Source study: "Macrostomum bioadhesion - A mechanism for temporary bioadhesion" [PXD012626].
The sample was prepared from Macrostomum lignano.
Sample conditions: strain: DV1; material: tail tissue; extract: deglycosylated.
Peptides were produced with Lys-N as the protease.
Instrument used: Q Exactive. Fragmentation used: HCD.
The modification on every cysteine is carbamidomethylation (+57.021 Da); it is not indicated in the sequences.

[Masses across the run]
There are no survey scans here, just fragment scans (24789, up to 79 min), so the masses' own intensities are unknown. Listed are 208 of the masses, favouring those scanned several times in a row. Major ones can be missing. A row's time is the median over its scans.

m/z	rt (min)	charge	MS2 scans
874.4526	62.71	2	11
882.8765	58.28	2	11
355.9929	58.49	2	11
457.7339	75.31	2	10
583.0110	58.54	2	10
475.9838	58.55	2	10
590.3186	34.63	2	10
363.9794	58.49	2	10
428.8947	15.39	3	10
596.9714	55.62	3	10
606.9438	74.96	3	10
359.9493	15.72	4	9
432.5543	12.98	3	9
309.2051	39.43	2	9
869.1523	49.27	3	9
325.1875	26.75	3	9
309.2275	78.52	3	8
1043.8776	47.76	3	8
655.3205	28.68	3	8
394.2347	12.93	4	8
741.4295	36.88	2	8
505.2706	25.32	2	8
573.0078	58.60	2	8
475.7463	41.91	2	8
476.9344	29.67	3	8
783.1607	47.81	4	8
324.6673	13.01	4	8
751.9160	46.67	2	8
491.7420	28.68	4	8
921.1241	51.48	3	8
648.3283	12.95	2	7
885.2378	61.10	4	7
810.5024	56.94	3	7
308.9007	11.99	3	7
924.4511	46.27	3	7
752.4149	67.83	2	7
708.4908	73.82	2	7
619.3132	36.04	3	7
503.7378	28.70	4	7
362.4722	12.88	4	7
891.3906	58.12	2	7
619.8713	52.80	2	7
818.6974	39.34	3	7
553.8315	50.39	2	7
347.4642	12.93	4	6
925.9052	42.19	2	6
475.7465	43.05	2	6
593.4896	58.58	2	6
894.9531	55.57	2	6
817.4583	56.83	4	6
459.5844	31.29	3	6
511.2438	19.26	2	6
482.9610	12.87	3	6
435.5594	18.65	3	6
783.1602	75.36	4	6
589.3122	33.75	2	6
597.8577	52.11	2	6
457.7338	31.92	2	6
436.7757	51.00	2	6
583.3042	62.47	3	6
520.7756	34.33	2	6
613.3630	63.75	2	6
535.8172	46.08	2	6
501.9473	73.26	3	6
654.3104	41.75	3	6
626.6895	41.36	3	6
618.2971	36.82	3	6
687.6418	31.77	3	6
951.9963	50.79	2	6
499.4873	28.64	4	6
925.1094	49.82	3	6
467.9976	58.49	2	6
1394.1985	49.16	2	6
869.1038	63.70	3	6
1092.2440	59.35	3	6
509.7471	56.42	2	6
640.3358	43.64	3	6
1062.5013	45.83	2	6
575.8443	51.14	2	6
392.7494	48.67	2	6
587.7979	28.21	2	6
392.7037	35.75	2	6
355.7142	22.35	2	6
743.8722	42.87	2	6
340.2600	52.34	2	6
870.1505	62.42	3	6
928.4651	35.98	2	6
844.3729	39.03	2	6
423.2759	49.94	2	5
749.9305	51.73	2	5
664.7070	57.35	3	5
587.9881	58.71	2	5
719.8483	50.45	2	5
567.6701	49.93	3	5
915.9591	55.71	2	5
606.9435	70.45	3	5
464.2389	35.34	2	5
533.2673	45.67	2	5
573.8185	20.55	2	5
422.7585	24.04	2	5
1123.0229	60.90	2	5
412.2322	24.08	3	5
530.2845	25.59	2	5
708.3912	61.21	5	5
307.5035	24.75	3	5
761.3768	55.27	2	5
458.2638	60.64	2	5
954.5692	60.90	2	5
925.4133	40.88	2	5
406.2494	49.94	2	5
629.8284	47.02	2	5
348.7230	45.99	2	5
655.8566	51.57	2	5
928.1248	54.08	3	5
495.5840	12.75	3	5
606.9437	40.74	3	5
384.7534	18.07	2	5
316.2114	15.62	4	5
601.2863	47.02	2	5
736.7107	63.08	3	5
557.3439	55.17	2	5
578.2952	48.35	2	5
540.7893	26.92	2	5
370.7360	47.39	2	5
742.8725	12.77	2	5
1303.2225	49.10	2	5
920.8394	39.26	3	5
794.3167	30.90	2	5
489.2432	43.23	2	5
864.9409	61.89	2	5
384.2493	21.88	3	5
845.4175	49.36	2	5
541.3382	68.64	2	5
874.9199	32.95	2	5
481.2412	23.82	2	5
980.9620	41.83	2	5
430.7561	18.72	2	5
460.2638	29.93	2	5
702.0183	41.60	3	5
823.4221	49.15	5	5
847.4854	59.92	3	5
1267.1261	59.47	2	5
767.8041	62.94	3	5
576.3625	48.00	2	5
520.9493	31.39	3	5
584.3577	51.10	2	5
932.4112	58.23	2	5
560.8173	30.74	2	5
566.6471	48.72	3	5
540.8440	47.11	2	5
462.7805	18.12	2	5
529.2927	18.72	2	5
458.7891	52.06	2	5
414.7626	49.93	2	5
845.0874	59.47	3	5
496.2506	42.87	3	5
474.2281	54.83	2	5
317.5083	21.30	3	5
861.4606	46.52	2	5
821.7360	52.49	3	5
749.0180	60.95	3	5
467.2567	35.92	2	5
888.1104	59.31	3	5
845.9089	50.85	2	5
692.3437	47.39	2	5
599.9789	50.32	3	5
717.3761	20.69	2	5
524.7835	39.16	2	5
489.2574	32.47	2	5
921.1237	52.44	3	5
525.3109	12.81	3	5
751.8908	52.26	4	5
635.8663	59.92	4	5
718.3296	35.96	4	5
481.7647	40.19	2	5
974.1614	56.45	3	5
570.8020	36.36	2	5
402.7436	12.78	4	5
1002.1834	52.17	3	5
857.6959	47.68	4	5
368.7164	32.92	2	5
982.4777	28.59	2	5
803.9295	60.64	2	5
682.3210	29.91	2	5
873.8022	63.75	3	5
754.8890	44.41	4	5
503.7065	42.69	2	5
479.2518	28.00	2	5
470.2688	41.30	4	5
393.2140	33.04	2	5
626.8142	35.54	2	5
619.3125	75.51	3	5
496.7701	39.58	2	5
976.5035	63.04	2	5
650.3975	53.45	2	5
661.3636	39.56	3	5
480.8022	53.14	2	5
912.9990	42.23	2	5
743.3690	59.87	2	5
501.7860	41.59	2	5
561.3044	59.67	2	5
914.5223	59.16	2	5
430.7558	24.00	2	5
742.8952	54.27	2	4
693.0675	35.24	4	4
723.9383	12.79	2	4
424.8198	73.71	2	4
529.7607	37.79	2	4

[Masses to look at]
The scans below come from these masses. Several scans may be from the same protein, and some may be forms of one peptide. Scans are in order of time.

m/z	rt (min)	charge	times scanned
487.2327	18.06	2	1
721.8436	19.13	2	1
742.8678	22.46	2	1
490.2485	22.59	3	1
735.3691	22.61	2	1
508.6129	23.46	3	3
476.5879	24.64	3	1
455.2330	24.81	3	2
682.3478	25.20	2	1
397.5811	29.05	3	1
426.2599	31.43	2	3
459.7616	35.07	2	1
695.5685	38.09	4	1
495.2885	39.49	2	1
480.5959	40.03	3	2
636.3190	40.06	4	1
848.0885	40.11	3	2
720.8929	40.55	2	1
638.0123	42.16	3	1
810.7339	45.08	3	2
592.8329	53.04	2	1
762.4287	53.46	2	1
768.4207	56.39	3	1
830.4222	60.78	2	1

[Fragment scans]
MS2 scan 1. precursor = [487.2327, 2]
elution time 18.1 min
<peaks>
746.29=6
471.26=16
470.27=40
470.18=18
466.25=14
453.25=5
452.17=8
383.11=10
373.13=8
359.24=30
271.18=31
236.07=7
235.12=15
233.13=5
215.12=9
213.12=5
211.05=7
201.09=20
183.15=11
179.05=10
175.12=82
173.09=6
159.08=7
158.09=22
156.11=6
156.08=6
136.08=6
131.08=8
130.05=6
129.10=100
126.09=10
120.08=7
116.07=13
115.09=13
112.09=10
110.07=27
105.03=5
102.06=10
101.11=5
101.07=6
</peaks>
Rank 1: KVFEPHGC
Estimated confidence: 90%
Protein: Uncharacterized protein (BOX15_Mlig007819g1, A0A267G073)
Marked peaks:
<peaks>
746.29=6 <y6>
471.26=16 <n/a>
470.27=40 <n/a>
470.18=18 <y4>
466.25=14 <n/a>
453.25=5 <n/a>
452.17=8 <y4-18>
383.11=10 <n/a>
373.13=8 <y3>
359.24=30 <n/a>
271.18=31 <n/a>
236.07=7 <y2>
235.12=15 <n/a>
233.13=5 <n/a>
215.12=9 <n/a>
213.12=5 <n/a>
211.05=7 <n/a>
201.09=20 <n/a>
183.15=11 <n/a>
179.05=10 <y1>
175.12=82 <n/a>
173.09=6 <n/a>
159.08=7 <n/a>
158.09=22 <n/a>
156.11=6 <n/a>
156.08=6 <n/a>
136.08=6 <n/a>
131.08=8 <n/a>
130.05=6 <n/a>
129.10=100 <n/a>
126.09=10 <n/a>
120.08=7 <immonium F>
116.07=13 <n/a>
115.09=13 <n/a>
112.09=10 <n/a>
110.07=27 <immonium H>
105.03=5 <n/a>
102.06=10 <immonium E>
101.11=5 <a1>
101.07=6 <n/a>
</peaks>

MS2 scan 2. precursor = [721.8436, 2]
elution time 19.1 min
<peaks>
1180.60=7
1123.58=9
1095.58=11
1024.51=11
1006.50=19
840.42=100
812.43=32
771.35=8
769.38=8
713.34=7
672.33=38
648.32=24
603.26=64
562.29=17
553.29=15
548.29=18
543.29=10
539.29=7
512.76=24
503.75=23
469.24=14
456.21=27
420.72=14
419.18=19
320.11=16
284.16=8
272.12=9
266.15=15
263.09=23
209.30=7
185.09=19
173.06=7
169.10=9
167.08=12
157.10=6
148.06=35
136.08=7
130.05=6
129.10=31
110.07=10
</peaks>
Rank 1: KREEEPAPSVGDE
Estimated confidence: 99%
Protein: Translation initiation factor IF-2 (A0A1I8IY56)
Marked peaks:
<peaks>
1180.60=7 <b11>
1123.58=9 <b10>
1095.58=11 <a10>
1024.51=11 <b9>
1006.50=19 <b9-18>
840.42=100 <b7>
812.43=32 <a7>
771.35=8 <y8>
769.38=8 <b6>
713.34=7 <prec-17^2>
672.33=38 <b5>
648.32=24 <b12^2>
603.26=64 <y6>
562.29=17 <b10^2>
553.29=15 <b10-18^2>
548.29=18 <n/a>
543.29=10 <b4>
539.29=7 <n/a>
512.76=24 <b9^2>
503.75=23 <b9-18^2>
469.24=14 <b8^2>
456.21=27 <int(PSVGD)>
420.72=14 <b7^2>
419.18=19 <y4>
320.11=16 <y3>
284.16=8 <int(PSV)>
272.12=9 <int(VGD)>
266.15=15 <int(PAP)>
263.09=23 <y2>
209.30=7 <n/a>
185.09=19 <int(PS)>
173.06=7 <int(GD)>
169.10=9 <int(PA)>
167.08=12 <int(PS-18)>
157.10=6 <int(VG)>
148.06=35 <y1>
136.08=7 <n/a>
130.05=6 <y1-18>
129.10=31 <int(VG-28)>
110.07=10 <n/a>
</peaks>

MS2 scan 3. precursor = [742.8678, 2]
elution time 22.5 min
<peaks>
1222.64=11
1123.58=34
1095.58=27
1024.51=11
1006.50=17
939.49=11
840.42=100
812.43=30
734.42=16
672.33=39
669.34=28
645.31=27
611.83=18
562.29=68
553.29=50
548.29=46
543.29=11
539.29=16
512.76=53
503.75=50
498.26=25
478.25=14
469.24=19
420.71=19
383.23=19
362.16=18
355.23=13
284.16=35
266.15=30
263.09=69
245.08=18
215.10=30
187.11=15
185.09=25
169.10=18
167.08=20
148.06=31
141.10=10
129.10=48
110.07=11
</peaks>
Rank 1: KREEEPAPSVVDE
Estimated confidence: 99%
Protein: Translation initiation factor IF-2 (A0A1I8IY56)
Marked peaks:
<peaks>
1222.64=11 <b11>
1123.58=34 <b10>
1095.58=27 <a10>
1024.51=11 <b9>
1006.50=17 <b9-18>
939.49=11 <n/a>
840.42=100 <b7>
812.43=30 <a7>
734.42=16 <n/a>
672.33=39 <b5>
669.34=28 <b12^2>
645.31=27 <y6>
611.83=18 <b11^2>
562.29=68 <b10^2>
553.29=50 <b10-18^2>
548.29=46 <n/a>
543.29=11 <b4>
539.29=16 <n/a>
512.76=53 <b9^2>
503.75=50 <b9-18^2>
498.26=25 <int(PSVVD)>
478.25=14 <n/a>
469.24=19 <b8^2>
420.71=19 <b7^2>
383.23=19 <int(PSVV)>
362.16=18 <y3>
355.23=13 <n/a>
284.16=35 <int(PSV)>
266.15=30 <int(PAP)>
263.09=69 <y2>
245.08=18 <y2-18>
215.10=30 <int(VD)>
187.11=15 <int(SV)>
185.09=25 <int(PS)>
169.10=18 <int(PA)>
167.08=20 <int(PS-18)>
148.06=31 <y1>
141.10=10 <int(PA-28)>
129.10=48 <n/a>
110.07=11 <n/a>
</peaks>

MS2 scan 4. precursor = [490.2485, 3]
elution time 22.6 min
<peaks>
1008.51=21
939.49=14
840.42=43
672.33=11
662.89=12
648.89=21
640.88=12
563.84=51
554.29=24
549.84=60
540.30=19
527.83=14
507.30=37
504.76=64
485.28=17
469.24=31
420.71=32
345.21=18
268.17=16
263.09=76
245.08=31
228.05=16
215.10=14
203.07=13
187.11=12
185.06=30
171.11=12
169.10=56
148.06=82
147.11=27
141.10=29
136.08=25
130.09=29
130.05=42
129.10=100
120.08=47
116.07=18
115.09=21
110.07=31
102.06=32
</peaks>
Rank 1: KREEEPAPAVVDE
Estimated confidence: 99%
Protein: Translation initiation factor IF-2 (A0A1I8IY56)
Marked peaks:
<peaks>
1008.51=21 <b9>
939.49=14 <n/a>
840.42=43 <b7>
672.33=11 <b5>
662.89=12 <n/a>
648.89=21 <n/a>
640.88=12 <n/a>
563.84=51 <n/a>
554.29=24 <b10^2>
549.84=60 <n/a>
540.30=19 <n/a>
527.83=14 <n/a>
507.30=37 <n/a>
504.76=64 <b9^2>
485.28=17 <n/a>
469.24=31 <b8^2>
420.71=32 <b7^2>
345.21=18 <n/a>
268.17=16 <int(PAV)>
263.09=76 <y2>
245.08=31 <y2-18>
228.05=16 <n/a>
215.10=14 <n/a>
203.07=13 <n/a>
187.11=12 <n/a>
185.06=30 <n/a>
171.11=12 <n/a>
169.10=56 <n/a>
148.06=82 <y1>
147.11=27 <n/a>
141.10=29 <n/a>
136.08=25 <n/a>
130.09=29 <n/a>
130.05=42 <y1-18>
129.10=100 <n/a>
120.08=47 <n/a>
116.07=18 <n/a>
115.09=21 <n/a>
110.07=31 <n/a>
102.06=32 <immonium E>
</peaks>

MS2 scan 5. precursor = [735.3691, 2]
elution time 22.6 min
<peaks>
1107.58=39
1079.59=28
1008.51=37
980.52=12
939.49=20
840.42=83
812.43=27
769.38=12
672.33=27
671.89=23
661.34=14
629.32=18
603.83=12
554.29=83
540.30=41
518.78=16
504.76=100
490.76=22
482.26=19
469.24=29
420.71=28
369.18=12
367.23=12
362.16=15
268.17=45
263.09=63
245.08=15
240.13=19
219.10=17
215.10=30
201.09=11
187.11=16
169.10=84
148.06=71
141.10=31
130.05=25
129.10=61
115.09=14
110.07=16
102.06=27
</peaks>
Rank 1: KREEEPAPAVVDE via the M+1 peak
Estimated confidence: 99%
Protein: Translation initiation factor IF-2 (A0A1I8IY56)
Marked peaks:
<peaks>
1107.58=39 <b10>
1079.59=28 <a10>
1008.51=37 <b9>
980.52=12 <a9>
939.49=20 <n/a>
840.42=83 <b7>
812.43=27 <a7>
769.38=12 <b6>
672.33=27 <b5>
671.89=23 <n/a>
661.34=14 <b12^2>
629.32=18 <y6>
603.83=12 <b11^2>
554.29=83 <b10^2>
540.30=41 <n/a>
518.78=16 <n/a>
504.76=100 <b9^2>
490.76=22 <n/a>
482.26=19 <int(PAVVD)>
469.24=29 <b8^2>
420.71=28 <b7^2>
369.18=12 <n/a>
367.23=12 <int(PAVV)>
362.16=15 <y3>
268.17=45 <int(PAV)>
263.09=63 <y2>
245.08=15 <y2-18>
240.13=19 <int(APA)>
219.10=17 <n/a>
215.10=30 <int(VD)>
201.09=11 <n/a>
187.11=16 <int(VD-28)>
169.10=84 <int(PA)>
148.06=71 <y1>
141.10=31 <int(PA-28)>
130.05=25 <y1-18>
129.10=61 <n/a>
115.09=14 <n/a>
110.07=16 <n/a>
102.06=27 <immonium E>
</peaks>

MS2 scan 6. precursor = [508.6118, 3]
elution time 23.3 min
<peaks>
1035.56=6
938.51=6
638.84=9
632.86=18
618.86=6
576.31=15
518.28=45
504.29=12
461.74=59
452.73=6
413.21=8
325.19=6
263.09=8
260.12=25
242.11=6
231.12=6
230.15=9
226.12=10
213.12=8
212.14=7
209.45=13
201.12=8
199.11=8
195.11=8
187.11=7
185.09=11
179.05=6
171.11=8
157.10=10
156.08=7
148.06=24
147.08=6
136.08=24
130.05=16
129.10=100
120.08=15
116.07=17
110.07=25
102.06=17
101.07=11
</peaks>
Rank 1: KTPPAGTQVRDLPSG
Estimated confidence: 60%
Protein: Uncharacterized protein (BOX15_Mlig004483g1, A0A267ELJ2), if the peptide is right
Marked peaks:
<peaks>
1035.56=6 <n/a>
938.51=6 <n/a>
638.84=9 <y13-18^2>
632.86=18 <b12^2>
618.86=6 <n/a>
576.31=15 <b11^2>
518.28=45 <n/a>
504.29=12 <n/a>
461.74=59 <n/a>
452.73=6 <n/a>
413.21=8 <n/a>
325.19=6 <n/a>
263.09=8 <n/a>
260.12=25 <y3>
242.11=6 <y3-18>
231.12=6 <n/a>
230.15=9 <b2>
226.12=10 <n/a>
213.12=8 <b2-17>
212.14=7 <b2-18>
209.45=13 <n/a>
201.12=8 <n/a>
199.11=8 <n/a>
195.11=8 <n/a>
187.11=7 <n/a>
185.09=11 <n/a>
179.05=6 <n/a>
171.11=8 <n/a>
157.10=10 <n/a>
156.08=7 <n/a>
148.06=24 <n/a>
147.08=6 <n/a>
136.08=24 <n/a>
130.05=16 <n/a>
129.10=100 <n/a>
120.08=15 <n/a>
116.07=17 <n/a>
110.07=25 <n/a>
102.06=17 <n/a>
101.07=11 <immonium Q>
</peaks>

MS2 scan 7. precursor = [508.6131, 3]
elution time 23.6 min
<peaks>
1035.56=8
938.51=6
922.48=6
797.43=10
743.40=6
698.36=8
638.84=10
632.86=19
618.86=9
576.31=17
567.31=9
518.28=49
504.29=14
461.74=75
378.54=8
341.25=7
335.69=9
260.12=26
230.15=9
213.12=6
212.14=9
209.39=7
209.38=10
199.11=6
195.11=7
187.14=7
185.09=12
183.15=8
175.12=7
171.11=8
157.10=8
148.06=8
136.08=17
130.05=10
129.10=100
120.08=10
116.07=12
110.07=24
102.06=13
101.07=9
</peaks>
Rank 1: KTPPAGTQVRDLPSG
Estimated confidence: 90%
Protein: Uncharacterized protein (BOX15_Mlig004483g1, A0A267ELJ2)
Marked peaks:
<peaks>
1035.56=8 <n/a>
938.51=6 <n/a>
922.48=6 <n/a>
797.43=10 <n/a>
743.40=6 <y7>
698.36=8 <y14^2>
638.84=10 <y13-18^2>
632.86=19 <b12^2>
618.86=9 <n/a>
576.31=17 <b11^2>
567.31=9 <b11-18^2>
518.28=49 <n/a>
504.29=14 <n/a>
461.74=75 <n/a>
378.54=8 <n/a>
341.25=7 <n/a>
335.69=9 <n/a>
260.12=26 <y3>
230.15=9 <b2>
213.12=6 <b2-17>
212.14=9 <b2-18>
209.39=7 <n/a>
209.38=10 <n/a>
199.11=6 <n/a>
195.11=7 <n/a>
187.14=7 <n/a>
185.09=12 <n/a>
183.15=8 <n/a>
175.12=7 <n/a>
171.11=8 <n/a>
157.10=8 <n/a>
148.06=8 <n/a>
136.08=17 <n/a>
130.05=10 <n/a>
129.10=100 <n/a>
120.08=10 <n/a>
116.07=12 <n/a>
110.07=24 <n/a>
102.06=13 <n/a>
101.07=9 <immonium Q>
</peaks>

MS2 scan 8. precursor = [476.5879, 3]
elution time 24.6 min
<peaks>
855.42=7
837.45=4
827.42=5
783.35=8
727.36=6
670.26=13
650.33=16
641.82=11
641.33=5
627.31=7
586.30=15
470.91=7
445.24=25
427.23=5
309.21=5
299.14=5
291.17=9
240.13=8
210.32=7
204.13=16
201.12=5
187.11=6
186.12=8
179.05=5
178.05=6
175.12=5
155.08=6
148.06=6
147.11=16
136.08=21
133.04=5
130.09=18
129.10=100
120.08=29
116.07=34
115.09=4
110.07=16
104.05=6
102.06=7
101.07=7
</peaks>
Rank 1: KQYLRYMPGSGK
Estimated confidence: 99%
Protein: Uncharacterized protein (BOX15_Mlig004483g1, A0A267ELJ2)
Marked peaks:
<peaks>
855.42=7 <n/a>
837.45=4 <n/a>
827.42=5 <n/a>
783.35=8 <n/a>
727.36=6 <n/a>
670.26=13 <n/a>
650.33=16 <y11^2>
641.82=11 <y11-17^2>
641.33=5 <b11^2>
627.31=7 <n/a>
586.30=15 <y10^2>
470.91=7 <prec-17^3>
445.24=25 <y5>
427.23=5 <y5-18>
309.21=5 <n/a>
299.14=5 <int(PGSG)>
291.17=9 <y3>
240.13=8 <b2-17>
210.32=7 <n/a>
204.13=16 <y2>
201.12=5 <n/a>
187.11=6 <y2-17>
186.12=8 <y2-18>
179.05=5 <n/a>
178.05=6 <n/a>
175.12=5 <n/a>
155.08=6 <n/a>
148.06=6 <n/a>
147.11=16 <y1>
136.08=21 <immonium Y>
133.04=5 <n/a>
130.09=18 <y1-17>
129.10=100 <y1-18>
120.08=29 <n/a>
116.07=34 <n/a>
115.09=4 <n/a>
110.07=16 <n/a>
104.05=6 <immonium M>
102.06=7 <n/a>
101.07=7 <immonium Q>
</peaks>

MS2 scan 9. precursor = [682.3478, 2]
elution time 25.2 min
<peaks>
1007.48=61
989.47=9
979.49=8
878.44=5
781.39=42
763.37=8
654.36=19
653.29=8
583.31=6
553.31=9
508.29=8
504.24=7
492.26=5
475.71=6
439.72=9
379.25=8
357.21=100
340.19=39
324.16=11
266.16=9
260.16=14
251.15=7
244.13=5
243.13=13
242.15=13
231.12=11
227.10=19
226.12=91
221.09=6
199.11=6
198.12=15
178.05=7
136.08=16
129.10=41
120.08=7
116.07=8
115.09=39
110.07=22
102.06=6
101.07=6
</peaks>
Rank 1: KHLESGEPEPQL
Estimated confidence: 99%
Protein: Glutathione S-transferase omega (BOX15_Mlig002587g1, A0A267EP57)
Marked peaks:
<peaks>
1007.48=61 <b9>
989.47=9 <b9-18>
979.49=8 <a9>
878.44=5 <b8>
781.39=42 <b7>
763.37=8 <b7-18>
654.36=19 <n/a>
653.29=8 <n/a>
583.31=6 <y5>
553.31=9 <n/a>
508.29=8 <b4>
504.24=7 <b9^2>
492.26=5 <n/a>
475.71=6 <n/a>
439.72=9 <b8^2>
379.25=8 <b3>
357.21=100 <y3>
340.19=39 <y3-17>
324.16=11 <int(PEP)>
266.16=9 <b2>
260.16=14 <y2>
251.15=7 <int(HL)>
244.13=5 <n/a>
243.13=13 <y2-17>
242.15=13 <y2-18>
231.12=11 <n/a>
227.10=19 <int(EP)>
226.12=91 <int(PQ)>
221.09=6 <n/a>
199.11=6 <int(EP-28)>
198.12=15 <int(PQ-28)>
178.05=7 <n/a>
136.08=16 <n/a>
129.10=41 <n/a>
120.08=7 <n/a>
116.07=8 <n/a>
115.09=39 <n/a>
110.07=22 <immonium H>
102.06=6 <immonium E>
101.07=6 <immonium Q>
</peaks>

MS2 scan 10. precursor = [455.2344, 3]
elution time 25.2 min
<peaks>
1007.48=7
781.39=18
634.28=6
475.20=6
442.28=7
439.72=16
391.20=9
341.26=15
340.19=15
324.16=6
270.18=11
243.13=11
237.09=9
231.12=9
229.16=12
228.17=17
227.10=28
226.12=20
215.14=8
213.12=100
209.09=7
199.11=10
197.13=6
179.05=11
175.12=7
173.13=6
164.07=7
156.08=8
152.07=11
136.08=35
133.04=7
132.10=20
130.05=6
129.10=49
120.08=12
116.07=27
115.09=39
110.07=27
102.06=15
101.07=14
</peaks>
Same neutral mass as scan 9, in a different charge state and at about the same time. The peaks in common include that scan's b7, b8^2 and b9.
Rank 1: KHLESGEPEPQL
Estimated confidence: 90%
Protein: Glutathione S-transferase omega (BOX15_Mlig002587g1, A0A267EP57)
Marked peaks:
<peaks>
1007.48=7 <b9>
781.39=18 <b7>
634.28=6 <n/a>
475.20=6 <n/a>
442.28=7 <n/a>
439.72=16 <b8^2>
391.20=9 <b7^2>
341.26=15 <n/a>
340.19=15 <y3-17>
324.16=6 <n/a>
270.18=11 <n/a>
243.13=11 <y2-17>
237.09=9 <n/a>
231.12=9 <n/a>
229.16=12 <n/a>
228.17=17 <n/a>
227.10=28 <n/a>
226.12=20 <n/a>
215.14=8 <n/a>
213.12=100 <n/a>
209.09=7 <n/a>
199.11=10 <n/a>
197.13=6 <n/a>
179.05=11 <n/a>
175.12=7 <n/a>
173.13=6 <n/a>
164.07=7 <n/a>
156.08=8 <n/a>
152.07=11 <n/a>
136.08=35 <n/a>
133.04=7 <n/a>
132.10=20 <y1>
130.05=6 <n/a>
129.10=49 <n/a>
120.08=12 <n/a>
116.07=27 <n/a>
115.09=39 <n/a>
110.07=27 <immonium H>
102.06=15 <immonium E>
101.07=14 <immonium Q>
</peaks>

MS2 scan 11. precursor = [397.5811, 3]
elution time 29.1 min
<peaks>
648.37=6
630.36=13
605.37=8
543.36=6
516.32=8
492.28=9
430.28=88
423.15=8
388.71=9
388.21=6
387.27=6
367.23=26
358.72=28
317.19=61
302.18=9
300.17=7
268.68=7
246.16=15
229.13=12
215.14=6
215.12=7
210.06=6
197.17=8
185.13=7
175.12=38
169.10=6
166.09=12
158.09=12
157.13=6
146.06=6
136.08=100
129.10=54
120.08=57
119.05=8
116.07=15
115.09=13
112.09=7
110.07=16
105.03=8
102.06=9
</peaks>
Rank 1: KLKDYILAAR
Estimated confidence: 99%
Protein: non-specific serine/threonine protein kinase (A0A1I8ILC7)
Marked peaks:
<peaks>
648.37=6 <b5>
630.36=13 <b5-18>
605.37=8 <n/a>
543.36=6 <y5>
516.32=8 <n/a>
492.28=9 <n/a>
430.28=88 <y4>
423.15=8 <n/a>
388.71=9 <n/a>
388.21=6 <n/a>
387.27=6 <n/a>
367.23=26 <n/a>
358.72=28 <n/a>
317.19=61 <y3>
302.18=9 <n/a>
300.17=7 <y3-17>
268.68=7 <n/a>
246.16=15 <y2>
229.13=12 <y2-17>
215.14=6 <n/a>
215.12=7 <n/a>
210.06=6 <n/a>
197.17=8 <n/a>
185.13=7 <int(LA)>
175.12=38 <y1>
169.10=6 <n/a>
166.09=12 <n/a>
158.09=12 <y1-17>
157.13=6 <int(LA-28)>
146.06=6 <n/a>
136.08=100 <immonium Y>
129.10=54 <n/a>
120.08=57 <n/a>
119.05=8 <n/a>
116.07=15 <n/a>
115.09=13 <n/a>
112.09=7 <immonium R-17>
110.07=16 <n/a>
105.03=8 <n/a>
102.06=9 <n/a>
</peaks>

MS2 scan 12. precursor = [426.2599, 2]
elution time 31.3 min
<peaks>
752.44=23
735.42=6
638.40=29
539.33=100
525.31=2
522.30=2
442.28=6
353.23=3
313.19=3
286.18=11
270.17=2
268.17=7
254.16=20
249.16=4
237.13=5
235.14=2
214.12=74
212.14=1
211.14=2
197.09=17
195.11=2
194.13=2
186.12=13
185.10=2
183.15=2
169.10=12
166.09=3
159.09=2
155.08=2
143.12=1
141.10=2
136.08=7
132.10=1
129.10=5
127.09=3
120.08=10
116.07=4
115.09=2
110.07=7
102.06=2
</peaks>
Rank 1: VNLLKHQ
Estimated confidence: 90%
Protein: Dynein axonemal heavy chain 7 (A0A1I8HPJ4)
Marked peaks:
<peaks>
752.44=23 <y6>
735.42=6 <y6-17>
638.40=29 <y5>
539.33=100 <n/a>
525.31=2 <y4>
522.30=2 <n/a>
442.28=6 <n/a>
353.23=3 <n/a>
313.19=3 <n/a>
286.18=11 <n/a>
270.17=2 <n/a>
268.17=7 <n/a>
254.16=20 <n/a>
249.16=4 <n/a>
237.13=5 <n/a>
235.14=2 <n/a>
214.12=74 <b2>
212.14=1 <n/a>
211.14=2 <n/a>
197.09=17 <b2-17>
195.11=2 <n/a>
194.13=2 <n/a>
186.12=13 <a2>
185.10=2 <n/a>
183.15=2 <n/a>
169.10=12 <n/a>
166.09=3 <n/a>
159.09=2 <n/a>
155.08=2 <n/a>
143.12=1 <n/a>
141.10=2 <n/a>
136.08=7 <n/a>
132.10=1 <n/a>
129.10=5 <n/a>
127.09=3 <n/a>
120.08=10 <n/a>
116.07=4 <n/a>
115.09=2 <n/a>
110.07=7 <immonium H>
102.06=2 <n/a>
</peaks>

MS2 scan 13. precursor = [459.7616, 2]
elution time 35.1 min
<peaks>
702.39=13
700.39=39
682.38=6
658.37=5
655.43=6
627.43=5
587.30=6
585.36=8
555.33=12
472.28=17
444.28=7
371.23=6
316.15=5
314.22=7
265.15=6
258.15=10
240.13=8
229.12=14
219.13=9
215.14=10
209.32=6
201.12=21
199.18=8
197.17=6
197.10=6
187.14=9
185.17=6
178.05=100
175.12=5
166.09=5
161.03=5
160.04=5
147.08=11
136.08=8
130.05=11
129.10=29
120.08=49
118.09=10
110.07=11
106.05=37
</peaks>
Rank 1: KETIIDLS
Estimated confidence: 99%
Protein: Sm domain-containing protein (BOX15_Mlig018409g1, A0A267E5M1)
Marked peaks:
<peaks>
702.39=13 <n/a>
700.39=39 <b6>
682.38=6 <b6-18>
658.37=5 <n/a>
655.43=6 <n/a>
627.43=5 <n/a>
587.30=6 <n/a>
585.36=8 <b5>
555.33=12 <n/a>
472.28=17 <b4>
444.28=7 <a4>
371.23=6 <n/a>
316.15=5 <y3-18>
314.22=7 <n/a>
265.15=6 <n/a>
258.15=10 <b2>
240.13=8 <b2-18>
229.12=14 <n/a>
219.13=9 <y2>
215.14=10 <n/a>
209.32=6 <n/a>
201.12=21 <y2-18>
199.18=8 <n/a>
197.17=6 <n/a>
197.10=6 <n/a>
187.14=9 <n/a>
185.17=6 <n/a>
178.05=100 <n/a>
175.12=5 <n/a>
166.09=5 <n/a>
161.03=5 <n/a>
160.04=5 <n/a>
147.08=11 <n/a>
136.08=8 <n/a>
130.05=11 <n/a>
129.10=29 <n/a>
120.08=49 <n/a>
118.09=10 <n/a>
110.07=11 <n/a>
106.05=37 <y1>
</peaks>

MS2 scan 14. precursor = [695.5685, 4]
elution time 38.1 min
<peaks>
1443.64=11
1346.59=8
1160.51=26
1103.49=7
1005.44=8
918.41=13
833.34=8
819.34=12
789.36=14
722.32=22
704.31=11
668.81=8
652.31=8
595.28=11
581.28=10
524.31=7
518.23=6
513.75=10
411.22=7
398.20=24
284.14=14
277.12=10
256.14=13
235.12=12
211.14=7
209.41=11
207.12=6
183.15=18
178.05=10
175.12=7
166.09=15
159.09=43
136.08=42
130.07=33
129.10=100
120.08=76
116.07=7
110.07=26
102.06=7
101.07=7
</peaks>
Rank 1: KVFEPHGCAYFPWGGQEHRSNEF
Estimated confidence: 99%
Protein: Uncharacterized protein (BOX15_Mlig007819g1, A0A267G073)
Marked peaks:
<peaks>
1443.64=11 <y12>
1346.59=8 <y11>
1160.51=26 <y10>
1103.49=7 <y9>
1005.44=8 <n/a>
918.41=13 <y7>
833.34=8 <n/a>
819.34=12 <n/a>
789.36=14 <y6>
722.32=22 <y12^2>
704.31=11 <n/a>
668.81=8 <b11^2>
652.31=8 <y5>
595.28=11 <b10^2>
581.28=10 <n/a>
524.31=7 <n/a>
518.23=6 <n/a>
513.75=10 <b9^2>
411.22=7 <n/a>
398.20=24 <n/a>
284.14=14 <int(PW)>
277.12=10 <y2-18>
256.14=13 <int(PW-28)>
235.12=12 <int(PH)>
211.14=7 <b2-17>
209.41=11 <n/a>
207.12=6 <int(PH-28)>
183.15=18 <n/a>
178.05=10 <n/a>
175.12=7 <n/a>
166.09=15 <y1>
159.09=43 <immonium W>
136.08=42 <immonium Y>
130.07=33 <n/a>
129.10=100 <n/a>
120.08=76 <immonium F>
116.07=7 <n/a>
110.07=26 <immonium H>
102.06=7 <immonium E>
101.07=7 <immonium Q>
</peaks>

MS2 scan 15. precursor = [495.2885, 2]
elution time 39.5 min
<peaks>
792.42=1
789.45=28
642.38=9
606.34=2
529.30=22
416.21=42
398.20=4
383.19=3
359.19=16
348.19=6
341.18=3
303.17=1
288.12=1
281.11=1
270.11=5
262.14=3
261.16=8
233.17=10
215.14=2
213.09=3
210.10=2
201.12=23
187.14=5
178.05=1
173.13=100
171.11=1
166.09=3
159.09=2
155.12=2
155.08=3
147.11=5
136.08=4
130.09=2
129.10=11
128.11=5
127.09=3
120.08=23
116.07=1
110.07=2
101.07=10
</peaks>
Rank 1: TVFLIGPDK
Estimated confidence: 99%
Protein: Uncharacterized protein (BOX15_Mlig004483g1, A0A267ELJ2)
Marked peaks:
<peaks>
792.42=1 <n/a>
789.45=28 <y7>
642.38=9 <y6>
606.34=2 <n/a>
529.30=22 <y5>
416.21=42 <y4>
398.20=4 <y4-18>
383.19=3 <int(IGPD)>
359.19=16 <y3>
348.19=6 <b3>
341.18=3 <y3-18>
303.17=1 <n/a>
288.12=1 <n/a>
281.11=1 <n/a>
270.11=5 <int(GPD)>
262.14=3 <y2>
261.16=8 <int(FL)>
233.17=10 <int(FL-28)>
215.14=2 <n/a>
213.09=3 <int(PD)>
210.10=2 <n/a>
201.12=23 <b2>
187.14=5 <n/a>
178.05=1 <n/a>
173.13=100 <a2>
171.11=1 <int(IG)>
166.09=3 <n/a>
159.09=2 <n/a>
155.12=2 <n/a>
155.08=3 <int(GP)>
147.11=5 <y1>
136.08=4 <n/a>
130.09=2 <y1-17>
129.10=11 <y1-18>
128.11=5 <n/a>
127.09=3 <int(GP-28)>
120.08=23 <immonium F>
116.07=1 <n/a>
110.07=2 <n/a>
101.07=10 <n/a>
</peaks>

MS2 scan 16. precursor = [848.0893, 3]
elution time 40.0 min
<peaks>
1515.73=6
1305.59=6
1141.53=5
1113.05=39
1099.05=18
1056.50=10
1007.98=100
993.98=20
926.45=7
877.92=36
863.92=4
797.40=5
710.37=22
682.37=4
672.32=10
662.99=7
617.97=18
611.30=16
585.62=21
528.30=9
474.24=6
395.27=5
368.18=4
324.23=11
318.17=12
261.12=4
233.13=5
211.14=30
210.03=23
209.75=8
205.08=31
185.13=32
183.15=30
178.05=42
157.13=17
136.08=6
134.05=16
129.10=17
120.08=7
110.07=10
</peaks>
Rank 1: KDVMHVSGATDCSRPLPYPIIAD
Estimated confidence: 99%
Protein: Uncharacterized protein (BOX15_Mlig004483g1, A0A267ELJ2)
Marked peaks:
<peaks>
1515.73=6 <n/a>
1305.59=6 <n/a>
1141.53=5 <b11>
1113.05=39 <b20^2>
1099.05=18 <n/a>
1056.50=10 <b19^2>
1007.98=100 <b18^2>
993.98=20 <n/a>
926.45=7 <b17^2>
877.92=36 <b16^2>
863.92=4 <n/a>
797.40=5 <b7>
710.37=22 <b6>
682.37=4 <a6>
672.32=10 <n/a>
662.99=7 <n/a>
617.97=18 <n/a>
611.30=16 <b5>
585.62=21 <n/a>
528.30=9 <y5>
474.24=6 <b4>
395.27=5 <int(PIIA)>
368.18=4 <int(VMH)>
324.23=11 <int(PII)>
318.17=12 <y3>
261.12=4 <int(PY)>
233.13=5 <int(PY-28)>
211.14=30 <int(PL)>
210.03=23 <n/a>
209.75=8 <n/a>
205.08=31 <y2>
185.13=32 <int(IA)>
183.15=30 <int(PL-28)>
178.05=42 <n/a>
157.13=17 <int(IA-28)>
136.08=6 <immonium Y>
134.05=16 <y1>
129.10=17 <n/a>
120.08=7 <n/a>
110.07=10 <immonium H>
</peaks>

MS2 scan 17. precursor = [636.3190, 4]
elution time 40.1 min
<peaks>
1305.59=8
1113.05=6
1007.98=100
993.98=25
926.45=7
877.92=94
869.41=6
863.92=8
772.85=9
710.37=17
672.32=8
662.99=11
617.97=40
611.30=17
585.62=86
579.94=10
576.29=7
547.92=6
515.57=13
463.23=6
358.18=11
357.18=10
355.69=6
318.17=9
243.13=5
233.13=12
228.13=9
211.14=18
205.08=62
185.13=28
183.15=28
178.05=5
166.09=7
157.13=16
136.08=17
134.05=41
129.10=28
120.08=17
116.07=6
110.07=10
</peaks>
The same neutral mass as scan 16, in a different charge state and at about the same time. Shared peaks include that scan's b6, b16^2, b17^2, b18^2, b20^2, y1, y2 and y3.
Rank 1: KDVMHVSGATDCSRPLPYPIIAD
Estimated confidence: 99%
Protein: Uncharacterized protein (BOX15_Mlig004483g1, A0A267ELJ2)
Marked peaks:
<peaks>
1305.59=8 <n/a>
1113.05=6 <b20^2>
1007.98=100 <b18^2>
993.98=25 <n/a>
926.45=7 <b17^2>
877.92=94 <b16^2>
869.41=6 <b16-17^2>
863.92=8 <n/a>
772.85=9 <b14^2>
710.37=17 <b6>
672.32=8 <b18^3>
662.99=11 <n/a>
617.97=40 <b17^3>
611.30=17 <b5>
585.62=86 <b16^3>
579.94=10 <n/a>
576.29=7 <n/a>
547.92=6 <b15^3>
515.57=13 <b14^3>
463.23=6 <b9^2>
358.18=11 <n/a>
357.18=10 <n/a>
355.69=6 <b6^2>
318.17=9 <y3>
243.13=5 <n/a>
233.13=12 <n/a>
228.13=9 <n/a>
211.14=18 <int(PL)>
205.08=62 <y2>
185.13=28 <int(IA)>
183.15=28 <int(PL-28)>
178.05=5 <n/a>
166.09=7 <n/a>
157.13=16 <int(IA-28)>
136.08=17 <immonium Y>
134.05=41 <y1>
129.10=28 <n/a>
120.08=17 <n/a>
116.07=6 <n/a>
110.07=10 <immonium H>
</peaks>

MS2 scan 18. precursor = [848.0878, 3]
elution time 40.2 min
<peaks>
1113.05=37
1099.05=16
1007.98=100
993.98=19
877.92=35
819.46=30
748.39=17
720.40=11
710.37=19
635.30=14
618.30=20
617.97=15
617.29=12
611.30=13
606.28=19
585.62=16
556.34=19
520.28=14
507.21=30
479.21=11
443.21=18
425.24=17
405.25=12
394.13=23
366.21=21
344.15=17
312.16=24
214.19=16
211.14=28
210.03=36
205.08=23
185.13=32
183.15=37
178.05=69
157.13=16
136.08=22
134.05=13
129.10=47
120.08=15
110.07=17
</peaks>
Same precursor as scan 16 and at about the same time. The peaks in common include that scan's b5, b6, b16^2, b18^2, b20^2, y1 and y2.
Rank 1: KDVMHVSGATDCSRPLPYPIIAD
Estimated confidence: 90%
Protein: Uncharacterized protein (BOX15_Mlig004483g1, A0A267ELJ2)
Marked peaks:
<peaks>
1113.05=37 <b20^2>
1099.05=16 <n/a>
1007.98=100 <b18^2>
993.98=19 <n/a>
877.92=35 <b16^2>
819.46=30 <n/a>
748.39=17 <n/a>
720.40=11 <n/a>
710.37=19 <b6>
635.30=14 <n/a>
618.30=20 <n/a>
617.97=15 <n/a>
617.29=12 <n/a>
611.30=13 <b5>
606.28=19 <n/a>
585.62=16 <n/a>
556.34=19 <n/a>
520.28=14 <n/a>
507.21=30 <n/a>
479.21=11 <n/a>
443.21=18 <n/a>
425.24=17 <n/a>
405.25=12 <n/a>
394.13=23 <n/a>
366.21=21 <n/a>
344.15=17 <n/a>
312.16=24 <n/a>
214.19=16 <n/a>
211.14=28 <n/a>
210.03=36 <n/a>
205.08=23 <y2>
185.13=32 <n/a>
183.15=37 <n/a>
178.05=69 <n/a>
157.13=16 <n/a>
136.08=22 <immonium Y>
134.05=13 <y1>
129.10=47 <n/a>
120.08=15 <n/a>
110.07=17 <immonium H>
</peaks>

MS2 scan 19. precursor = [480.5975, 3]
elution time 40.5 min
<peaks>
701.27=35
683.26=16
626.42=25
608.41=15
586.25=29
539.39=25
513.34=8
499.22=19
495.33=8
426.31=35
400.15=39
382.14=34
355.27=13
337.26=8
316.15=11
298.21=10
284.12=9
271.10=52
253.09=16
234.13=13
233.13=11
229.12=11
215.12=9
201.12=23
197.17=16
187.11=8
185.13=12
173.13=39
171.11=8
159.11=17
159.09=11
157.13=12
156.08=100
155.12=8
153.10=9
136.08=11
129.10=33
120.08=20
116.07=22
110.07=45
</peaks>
Rank 1: KLIAISLDSVEDH
Estimated confidence: 99%
Protein: Uncharacterized protein (BOX15_Mlig004483g1, A0A267ELJ2)
Marked peaks:
<peaks>
701.27=35 <y6>
683.26=16 <y6-18>
626.42=25 <b6>
608.41=15 <b6-18>
586.25=29 <y5>
539.39=25 <b5>
513.34=8 <n/a>
499.22=19 <y4>
495.33=8 <n/a>
426.31=35 <b4>
400.15=39 <y3>
382.14=34 <y3-18>
355.27=13 <b3>
337.26=8 <b3-18>
316.15=11 <int(SLD)>
298.21=10 <int(LIA)>
284.12=9 <n/a>
271.10=52 <y2>
253.09=16 <y2-18>
234.13=13 <n/a>
233.13=11 <n/a>
229.12=11 <int(LD)>
215.12=9 <n/a>
201.12=23 <int(IS)>
197.17=16 <n/a>
187.11=8 <int(SV)>
185.13=12 <int(IA)>
173.13=39 <int(IS-28)>
171.11=8 <n/a>
159.11=17 <int(SV-28)>
159.09=11 <n/a>
157.13=12 <int(IA-28)>
156.08=100 <y1>
155.12=8 <n/a>
153.10=9 <n/a>
136.08=11 <n/a>
129.10=33 <n/a>
120.08=20 <n/a>
116.07=22 <n/a>
110.07=45 <immonium H>
</peaks>

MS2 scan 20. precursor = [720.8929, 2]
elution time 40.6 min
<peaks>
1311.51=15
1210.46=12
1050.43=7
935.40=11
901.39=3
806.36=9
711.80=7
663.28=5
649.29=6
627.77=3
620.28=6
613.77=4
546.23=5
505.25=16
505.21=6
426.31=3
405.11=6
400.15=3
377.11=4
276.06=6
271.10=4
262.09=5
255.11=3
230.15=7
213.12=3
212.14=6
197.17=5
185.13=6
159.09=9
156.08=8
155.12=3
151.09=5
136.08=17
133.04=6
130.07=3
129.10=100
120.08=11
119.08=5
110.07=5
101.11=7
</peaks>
Rank 1: KLIAISLDSVEDH via the M+1 peak
Estimated confidence: 90%
Protein: Uncharacterized protein (BOX15_Mlig004483g1, A0A267ELJ2)
Marked peaks:
<peaks>
1311.51=15 <n/a>
1210.46=12 <n/a>
1050.43=7 <n/a>
935.40=11 <n/a>
901.39=3 <y8>
806.36=9 <n/a>
711.80=7 <n/a>
663.28=5 <n/a>
649.29=6 <n/a>
627.77=3 <n/a>
620.28=6 <n/a>
613.77=4 <n/a>
546.23=5 <n/a>
505.25=16 <n/a>
505.21=6 <n/a>
426.31=3 <b4>
405.11=6 <n/a>
400.15=3 <y3>
377.11=4 <n/a>
276.06=6 <n/a>
271.10=4 <y2>
262.09=5 <n/a>
255.11=3 <n/a>
230.15=7 <n/a>
213.12=3 <n/a>
212.14=6 <n/a>
197.17=5 <n/a>
185.13=6 <n/a>
159.09=9 <n/a>
156.08=8 <y1>
155.12=3 <n/a>
151.09=5 <n/a>
136.08=17 <n/a>
133.04=6 <n/a>
130.07=3 <n/a>
129.10=100 <n/a>
120.08=11 <n/a>
119.08=5 <n/a>
110.07=5 <immonium H>
101.11=7 <a1>
</peaks>

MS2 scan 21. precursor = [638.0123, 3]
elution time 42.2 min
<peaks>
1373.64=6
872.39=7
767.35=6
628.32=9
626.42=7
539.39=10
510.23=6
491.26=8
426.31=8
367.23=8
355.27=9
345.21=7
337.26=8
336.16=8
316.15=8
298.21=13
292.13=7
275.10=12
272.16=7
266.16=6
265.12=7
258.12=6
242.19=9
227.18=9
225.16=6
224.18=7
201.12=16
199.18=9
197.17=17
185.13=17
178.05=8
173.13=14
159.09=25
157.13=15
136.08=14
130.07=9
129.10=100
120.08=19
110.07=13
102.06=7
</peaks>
Relative to scan 19, the neutral mass is about 472.24 Da heavier. Shared peaks include scan 19's b3, b4, b5 and b6. Moved by the same mass: scan 19's y1 to 628.32 (y5 here), y3 to 872.39 (y7 here).
Rank 1: KLIAISLDSVEDHKAWS
Estimated confidence: 99%
Protein: Uncharacterized protein (BOX15_Mlig004483g1, A0A267ELJ2)
Marked peaks:
<peaks>
1373.64=6 <y12>
872.39=7 <y7>
767.35=6 <n/a>
628.32=9 <y5>
626.42=7 <b6>
539.39=10 <b5>
510.23=6 <int(EDHK)>
491.26=8 <y4>
426.31=8 <b4>
367.23=8 <n/a>
355.27=9 <b3>
345.21=7 <n/a>
337.26=8 <b3-18>
336.16=8 <n/a>
316.15=8 <int(SLD)>
298.21=13 <int(LIA)>
292.13=7 <y2>
275.10=12 <n/a>
272.16=7 <int(AIS)>
266.16=6 <n/a>
265.12=7 <n/a>
258.12=6 <n/a>
242.19=9 <b2>
227.18=9 <n/a>
225.16=6 <b2-17>
224.18=7 <b2-18>
201.12=16 <n/a>
199.18=9 <n/a>
197.17=17 <n/a>
185.13=17 <n/a>
178.05=8 <n/a>
173.13=14 <n/a>
159.09=25 <immonium W>
157.13=15 <n/a>
136.08=14 <n/a>
130.07=9 <n/a>
129.10=100 <n/a>
120.08=19 <n/a>
110.07=13 <immonium H>
102.06=7 <immonium E>
</peaks>

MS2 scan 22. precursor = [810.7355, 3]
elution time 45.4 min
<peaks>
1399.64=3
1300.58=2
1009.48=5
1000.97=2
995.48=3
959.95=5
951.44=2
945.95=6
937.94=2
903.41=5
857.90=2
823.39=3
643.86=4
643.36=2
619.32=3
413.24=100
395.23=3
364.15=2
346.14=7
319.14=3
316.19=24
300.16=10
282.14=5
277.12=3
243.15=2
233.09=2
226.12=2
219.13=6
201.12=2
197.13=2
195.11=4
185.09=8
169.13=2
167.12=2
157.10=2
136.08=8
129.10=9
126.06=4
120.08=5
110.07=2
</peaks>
Rank 1: KNGFATPVNWRSGDDCIVPPSI
Estimated confidence: 90%
Protein: Uncharacterized protein (BOX15_Mlig004483g1, A0A267ELJ2)
Marked peaks:
<peaks>
1399.64=3 <n/a>
1300.58=2 <n/a>
1009.48=5 <b18^2>
1000.97=2 <b18-17^2>
995.48=3 <n/a>
959.95=5 <b17^2>
951.44=2 <b17-17^2>
945.95=6 <n/a>
937.94=2 <n/a>
903.41=5 <b16^2>
857.90=2 <n/a>
823.39=3 <b15^2>
643.86=4 <n/a>
643.36=2 <n/a>
619.32=3 <b6>
413.24=100 <y4>
395.23=3 <y4-18>
364.15=2 <n/a>
346.14=7 <n/a>
319.14=3 <int(NGF)>
316.19=24 <y3>
300.16=10 <n/a>
282.14=5 <int(PPS)>
277.12=3 <n/a>
243.15=2 <b2>
233.09=2 <n/a>
226.12=2 <b2-17>
219.13=6 <y2>
201.12=2 <y2-18>
197.13=2 <int(PV)>
195.11=4 <int(PP)>
185.09=8 <int(PS)>
169.13=2 <int(PV-28)>
167.12=2 <int(PP-28)>
157.10=2 <int(PS-28)>
136.08=8 <n/a>
129.10=9 <n/a>
126.06=4 <n/a>
120.08=5 <immonium F>
110.07=2 <n/a>
</peaks>

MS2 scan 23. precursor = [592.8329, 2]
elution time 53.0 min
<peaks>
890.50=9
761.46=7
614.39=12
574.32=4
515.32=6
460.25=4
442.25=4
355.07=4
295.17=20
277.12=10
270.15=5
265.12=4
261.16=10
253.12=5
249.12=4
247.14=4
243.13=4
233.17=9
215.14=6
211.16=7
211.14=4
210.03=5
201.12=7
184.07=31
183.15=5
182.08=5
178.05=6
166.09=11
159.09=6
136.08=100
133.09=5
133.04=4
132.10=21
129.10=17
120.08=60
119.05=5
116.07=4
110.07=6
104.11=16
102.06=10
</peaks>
Rank 1: KTTALVFEYL
Estimated confidence: 99%
Protein: Uncharacterized protein (BOX15_Mlig010991g1, A0A267FJ24)
Marked peaks:
<peaks>
890.50=9 <b8>
761.46=7 <b7>
614.39=12 <b6>
574.32=4 <n/a>
515.32=6 <b5>
460.25=4 <n/a>
442.25=4 <n/a>
355.07=4 <n/a>
295.17=20 <y2>
277.12=10 <int(FE)>
270.15=5 <n/a>
265.12=4 <n/a>
261.16=10 <n/a>
253.12=5 <n/a>
249.12=4 <int(FE-28)>
247.14=4 <int(VF)>
243.13=4 <n/a>
233.17=9 <n/a>
215.14=6 <n/a>
211.16=7 <n/a>
211.14=4 <n/a>
210.03=5 <n/a>
201.12=7 <n/a>
184.07=31 <n/a>
183.15=5 <n/a>
182.08=5 <n/a>
178.05=6 <n/a>
166.09=11 <n/a>
159.09=6 <n/a>
136.08=100 <immonium Y>
133.09=5 <n/a>
133.04=4 <n/a>
132.10=21 <y1>
129.10=17 <n/a>
120.08=60 <immonium F>
119.05=5 <n/a>
116.07=4 <n/a>
110.07=6 <n/a>
104.11=16 <n/a>
102.06=10 <immonium E>
</peaks>

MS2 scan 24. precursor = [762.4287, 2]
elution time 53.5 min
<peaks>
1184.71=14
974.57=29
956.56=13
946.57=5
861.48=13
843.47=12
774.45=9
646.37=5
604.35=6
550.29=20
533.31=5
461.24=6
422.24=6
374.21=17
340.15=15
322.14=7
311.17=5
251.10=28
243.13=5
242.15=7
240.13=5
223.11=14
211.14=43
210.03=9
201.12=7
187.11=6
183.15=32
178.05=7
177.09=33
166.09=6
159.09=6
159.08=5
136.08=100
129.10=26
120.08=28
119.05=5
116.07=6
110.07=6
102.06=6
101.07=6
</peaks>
Rank 1: KFASVAGLSLPLYSA
Estimated confidence: 99%
Protein: glycine--tRNA ligase (BOX15_Mlig022038g1, A0A267GX22)
Marked peaks:
<peaks>
1184.71=14 <b12>
974.57=29 <b10>
956.56=13 <b10-18>
946.57=5 <a10>
861.48=13 <b9>
843.47=12 <b9-18>
774.45=9 <b8>
646.37=5 <n/a>
604.35=6 <b6>
550.29=20 <y5>
533.31=5 <b5>
461.24=6 <int(PLYS)>
422.24=6 <b9-18^2>
374.21=17 <int(PLY)>
340.15=15 <y3>
322.14=7 <y3-18>
311.17=5 <n/a>
251.10=28 <int(YS)>
243.13=5 <n/a>
242.15=7 <int(AGL)>
240.13=5 <n/a>
223.11=14 <int(YS-28)>
211.14=43 <int(LP)>
210.03=9 <n/a>
201.12=7 <int(LS)>
187.11=6 <int(SV)>
183.15=32 <int(LP-28)>
178.05=7 <n/a>
177.09=33 <y2>
166.09=6 <n/a>
159.09=6 <n/a>
159.08=5 <y2-18>
136.08=100 <immonium Y>
129.10=26 <n/a>
120.08=28 <immonium F>
119.05=5 <n/a>
116.07=6 <n/a>
110.07=6 <n/a>
102.06=6 <n/a>
101.07=6 <n/a>
</peaks>

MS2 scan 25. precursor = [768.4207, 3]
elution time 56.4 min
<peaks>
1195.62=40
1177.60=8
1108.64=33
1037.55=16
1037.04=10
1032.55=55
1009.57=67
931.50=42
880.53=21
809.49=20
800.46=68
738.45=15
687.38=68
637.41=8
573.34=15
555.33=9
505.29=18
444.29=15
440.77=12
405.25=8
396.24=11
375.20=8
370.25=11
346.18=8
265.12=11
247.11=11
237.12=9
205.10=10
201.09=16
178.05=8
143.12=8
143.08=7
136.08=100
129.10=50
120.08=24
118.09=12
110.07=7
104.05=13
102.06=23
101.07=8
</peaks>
Rank 1: KLQGPLTAAEVYTMLNERGLV
Estimated confidence: 99%
Protein: Glycerol-3-phosphate dehydrogenase [NAD(+)] (A0A1I8I8R0)
Marked peaks:
<peaks>
1195.62=40 <y10>
1177.60=8 <y10-18>
1108.64=33 <b11>
1037.55=16 <b19^2 isotope>
1037.04=10 <b19^2>
1032.55=55 <y9>
1009.57=67 <b10>
931.50=42 <y8>
880.53=21 <b9>
809.49=20 <b8>
800.46=68 <y7>
738.45=15 <b7>
687.38=68 <y6>
637.41=8 <b6>
573.34=15 <y5>
555.33=9 <y5-18>
505.29=18 <b10^2>
444.29=15 <y4>
440.77=12 <b9^2>
405.25=8 <b8^2>
396.24=11 <b8-18^2>
375.20=8 <n/a>
370.25=11 <b3>
346.18=8 <int(TML)>
265.12=11 <int(YT)>
247.11=11 <int(YT-18)>
237.12=9 <int(YT-28)>
205.10=10 <n/a>
201.09=16 <int(AE)>
178.05=8 <n/a>
143.12=8 <n/a>
143.08=7 <int(AA)>
136.08=100 <immonium Y>
129.10=50 <n/a>
120.08=24 <n/a>
118.09=12 <y1>
110.07=7 <n/a>
104.05=13 <immonium M>
102.06=23 <immonium E>
101.07=8 <immonium Q>
</peaks>

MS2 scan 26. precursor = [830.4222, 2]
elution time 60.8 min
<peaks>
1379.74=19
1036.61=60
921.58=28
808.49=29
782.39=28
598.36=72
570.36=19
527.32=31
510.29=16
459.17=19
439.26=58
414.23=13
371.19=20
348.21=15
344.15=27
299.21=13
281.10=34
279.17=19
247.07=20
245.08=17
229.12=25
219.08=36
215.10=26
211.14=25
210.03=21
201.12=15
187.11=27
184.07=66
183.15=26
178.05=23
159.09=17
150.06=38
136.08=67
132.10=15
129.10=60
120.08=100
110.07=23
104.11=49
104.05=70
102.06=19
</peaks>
Rank 1: KVADIAPLLDVEDMM
Estimated confidence: 99%
Protein: Calponin-homology (CH) domain-containing protein (A0A1I8JHI0)
Marked peaks:
<peaks>
1379.74=19 <b13>
1036.61=60 <b10>
921.58=28 <b9>
808.49=29 <b8>
782.39=28 <n/a>
598.36=72 <b6>
570.36=19 <a6>
527.32=31 <b5>
510.29=16 <b5-17>
459.17=19 <int(DVED)>
439.26=58 <int(PLLD)>
414.23=13 <b4>
371.19=20 <int(ADIA)>
348.21=15 <b7^2>
344.15=27 <int(DVE)>
299.21=13 <b3>
281.10=34 <y2>
279.17=19 <n/a>
247.07=20 <n/a>
245.08=17 <n/a>
229.12=25 <n/a>
219.08=36 <n/a>
215.10=26 <n/a>
211.14=25 <b2-17>
210.03=21 <n/a>
201.12=15 <n/a>
187.11=27 <n/a>
184.07=66 <n/a>
183.15=26 <n/a>
178.05=23 <n/a>
159.09=17 <n/a>
150.06=38 <y1>
136.08=67 <n/a>
132.10=15 <n/a>
129.10=60 <n/a>
120.08=100 <n/a>
110.07=23 <n/a>
104.11=49 <n/a>
104.05=70 <immonium M>
102.06=19 <immonium E>
</peaks>

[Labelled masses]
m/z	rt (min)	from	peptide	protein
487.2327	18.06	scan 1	KVFEPHGC	Uncharacterized protein (A0A267G073)
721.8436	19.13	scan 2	KREEEPAPSVGDE	Translation initiation factor IF-2 (A0A1I8IY56)
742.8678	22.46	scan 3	KREEEPAPSVVDE	Translation initiation factor IF-2 (A0A1I8IY56)
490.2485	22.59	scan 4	KREEEPAPAVVDE	Translation initiation factor IF-2 (A0A1I8IY56)
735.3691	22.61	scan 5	KREEEPAPAVVDE via the M+1 peak	Translation initiation factor IF-2 (A0A1I8IY56)
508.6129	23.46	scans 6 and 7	KTPPAGTQVRDLPSG	Uncharacterized protein (A0A267ELJ2)
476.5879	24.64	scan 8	KQYLRYMPGSGK	Uncharacterized protein (A0A267ELJ2)
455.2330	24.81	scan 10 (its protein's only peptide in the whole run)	KHLESGEPEPQL	Glutathione S-transferase omega (A0A267EP57) (rests on one peptide)
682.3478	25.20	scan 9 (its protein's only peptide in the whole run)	KHLESGEPEPQL	Glutathione S-transferase omega (A0A267EP57) (rests on one peptide)
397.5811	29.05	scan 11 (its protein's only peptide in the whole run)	KLKDYILAAR	non-specific serine/threonine protein kinase (A0A1I8ILC7) (rests on one peptide)
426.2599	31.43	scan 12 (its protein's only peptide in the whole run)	VNLLKHQ	Dynein axonemal heavy chain 7 (A0A1I8HPJ4) (rests on one peptide)
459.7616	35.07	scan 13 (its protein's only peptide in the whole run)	KETIIDLS	Sm domain-containing protein (A0A267E5M1) (rests on one peptide)
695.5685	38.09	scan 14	KVFEPHGCAYFPWGGQEHRSNEF	Uncharacterized protein (A0A267G073)
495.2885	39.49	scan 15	TVFLIGPDK	Uncharacterized protein (A0A267ELJ2)
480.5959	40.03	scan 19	KLIAISLDSVEDH	Uncharacterized protein (A0A267ELJ2)
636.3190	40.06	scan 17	KDVMHVSGATDCSRPLPYPIIAD	Uncharacterized protein (A0A267ELJ2)
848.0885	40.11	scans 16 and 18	KDVMHVSGATDCSRPLPYPIIAD	Uncharacterized protein (A0A267ELJ2)
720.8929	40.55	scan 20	KLIAISLDSVEDH via the M+1 peak	Uncharacterized protein (A0A267ELJ2)
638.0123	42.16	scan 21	KLIAISLDSVEDHKAWS	Uncharacterized protein (A0A267ELJ2)
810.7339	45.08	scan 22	KNGFATPVNWRSGDDCIVPPSI	Uncharacterized protein (A0A267ELJ2)
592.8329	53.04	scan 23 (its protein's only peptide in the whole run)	KTTALVFEYL	Uncharacterized protein (A0A267FJ24) (rests on one peptide)
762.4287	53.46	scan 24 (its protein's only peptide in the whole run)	KFASVAGLSLPLYSA	glycine--tRNA ligase (A0A267GX22) (rests on one peptide)
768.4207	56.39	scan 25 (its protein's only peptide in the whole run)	KLQGPLTAAEVYTMLNERGLV	Glycerol-3-phosphate dehydrogenase [NAD(+)] (A0A1I8I8R0) (rests on one peptide)
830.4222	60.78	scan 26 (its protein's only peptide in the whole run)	KVADIAPLLDVEDMM	Calponin-homology (CH) domain-containing protein (A0A1I8JHI0) (rests on one peptide)

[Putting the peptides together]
- Scans 1 and 14: 2 peptides of Uncharacterized protein (BOX15_Mlig007819g1, A0A267G073). These scans cover residues 145-167 of its 174 residues.
- Scans 2, 3, 4 and 5: 3 peptides of Translation initiation factor IF-2 (A0A1I8IY56). These scans cover residues 34-59 and 149-161 of its 722 residues.
- Scans 7, 8, 15, 16, 17, 18, 19, 20, 21 and 22: 7 peptides of Uncharacterized protein (BOX15_Mlig004483g1, A0A267ELJ2). These scans cover residues 64-103, 131-139 and 170-218 of its 218 residues. Scan 6 may belong here too.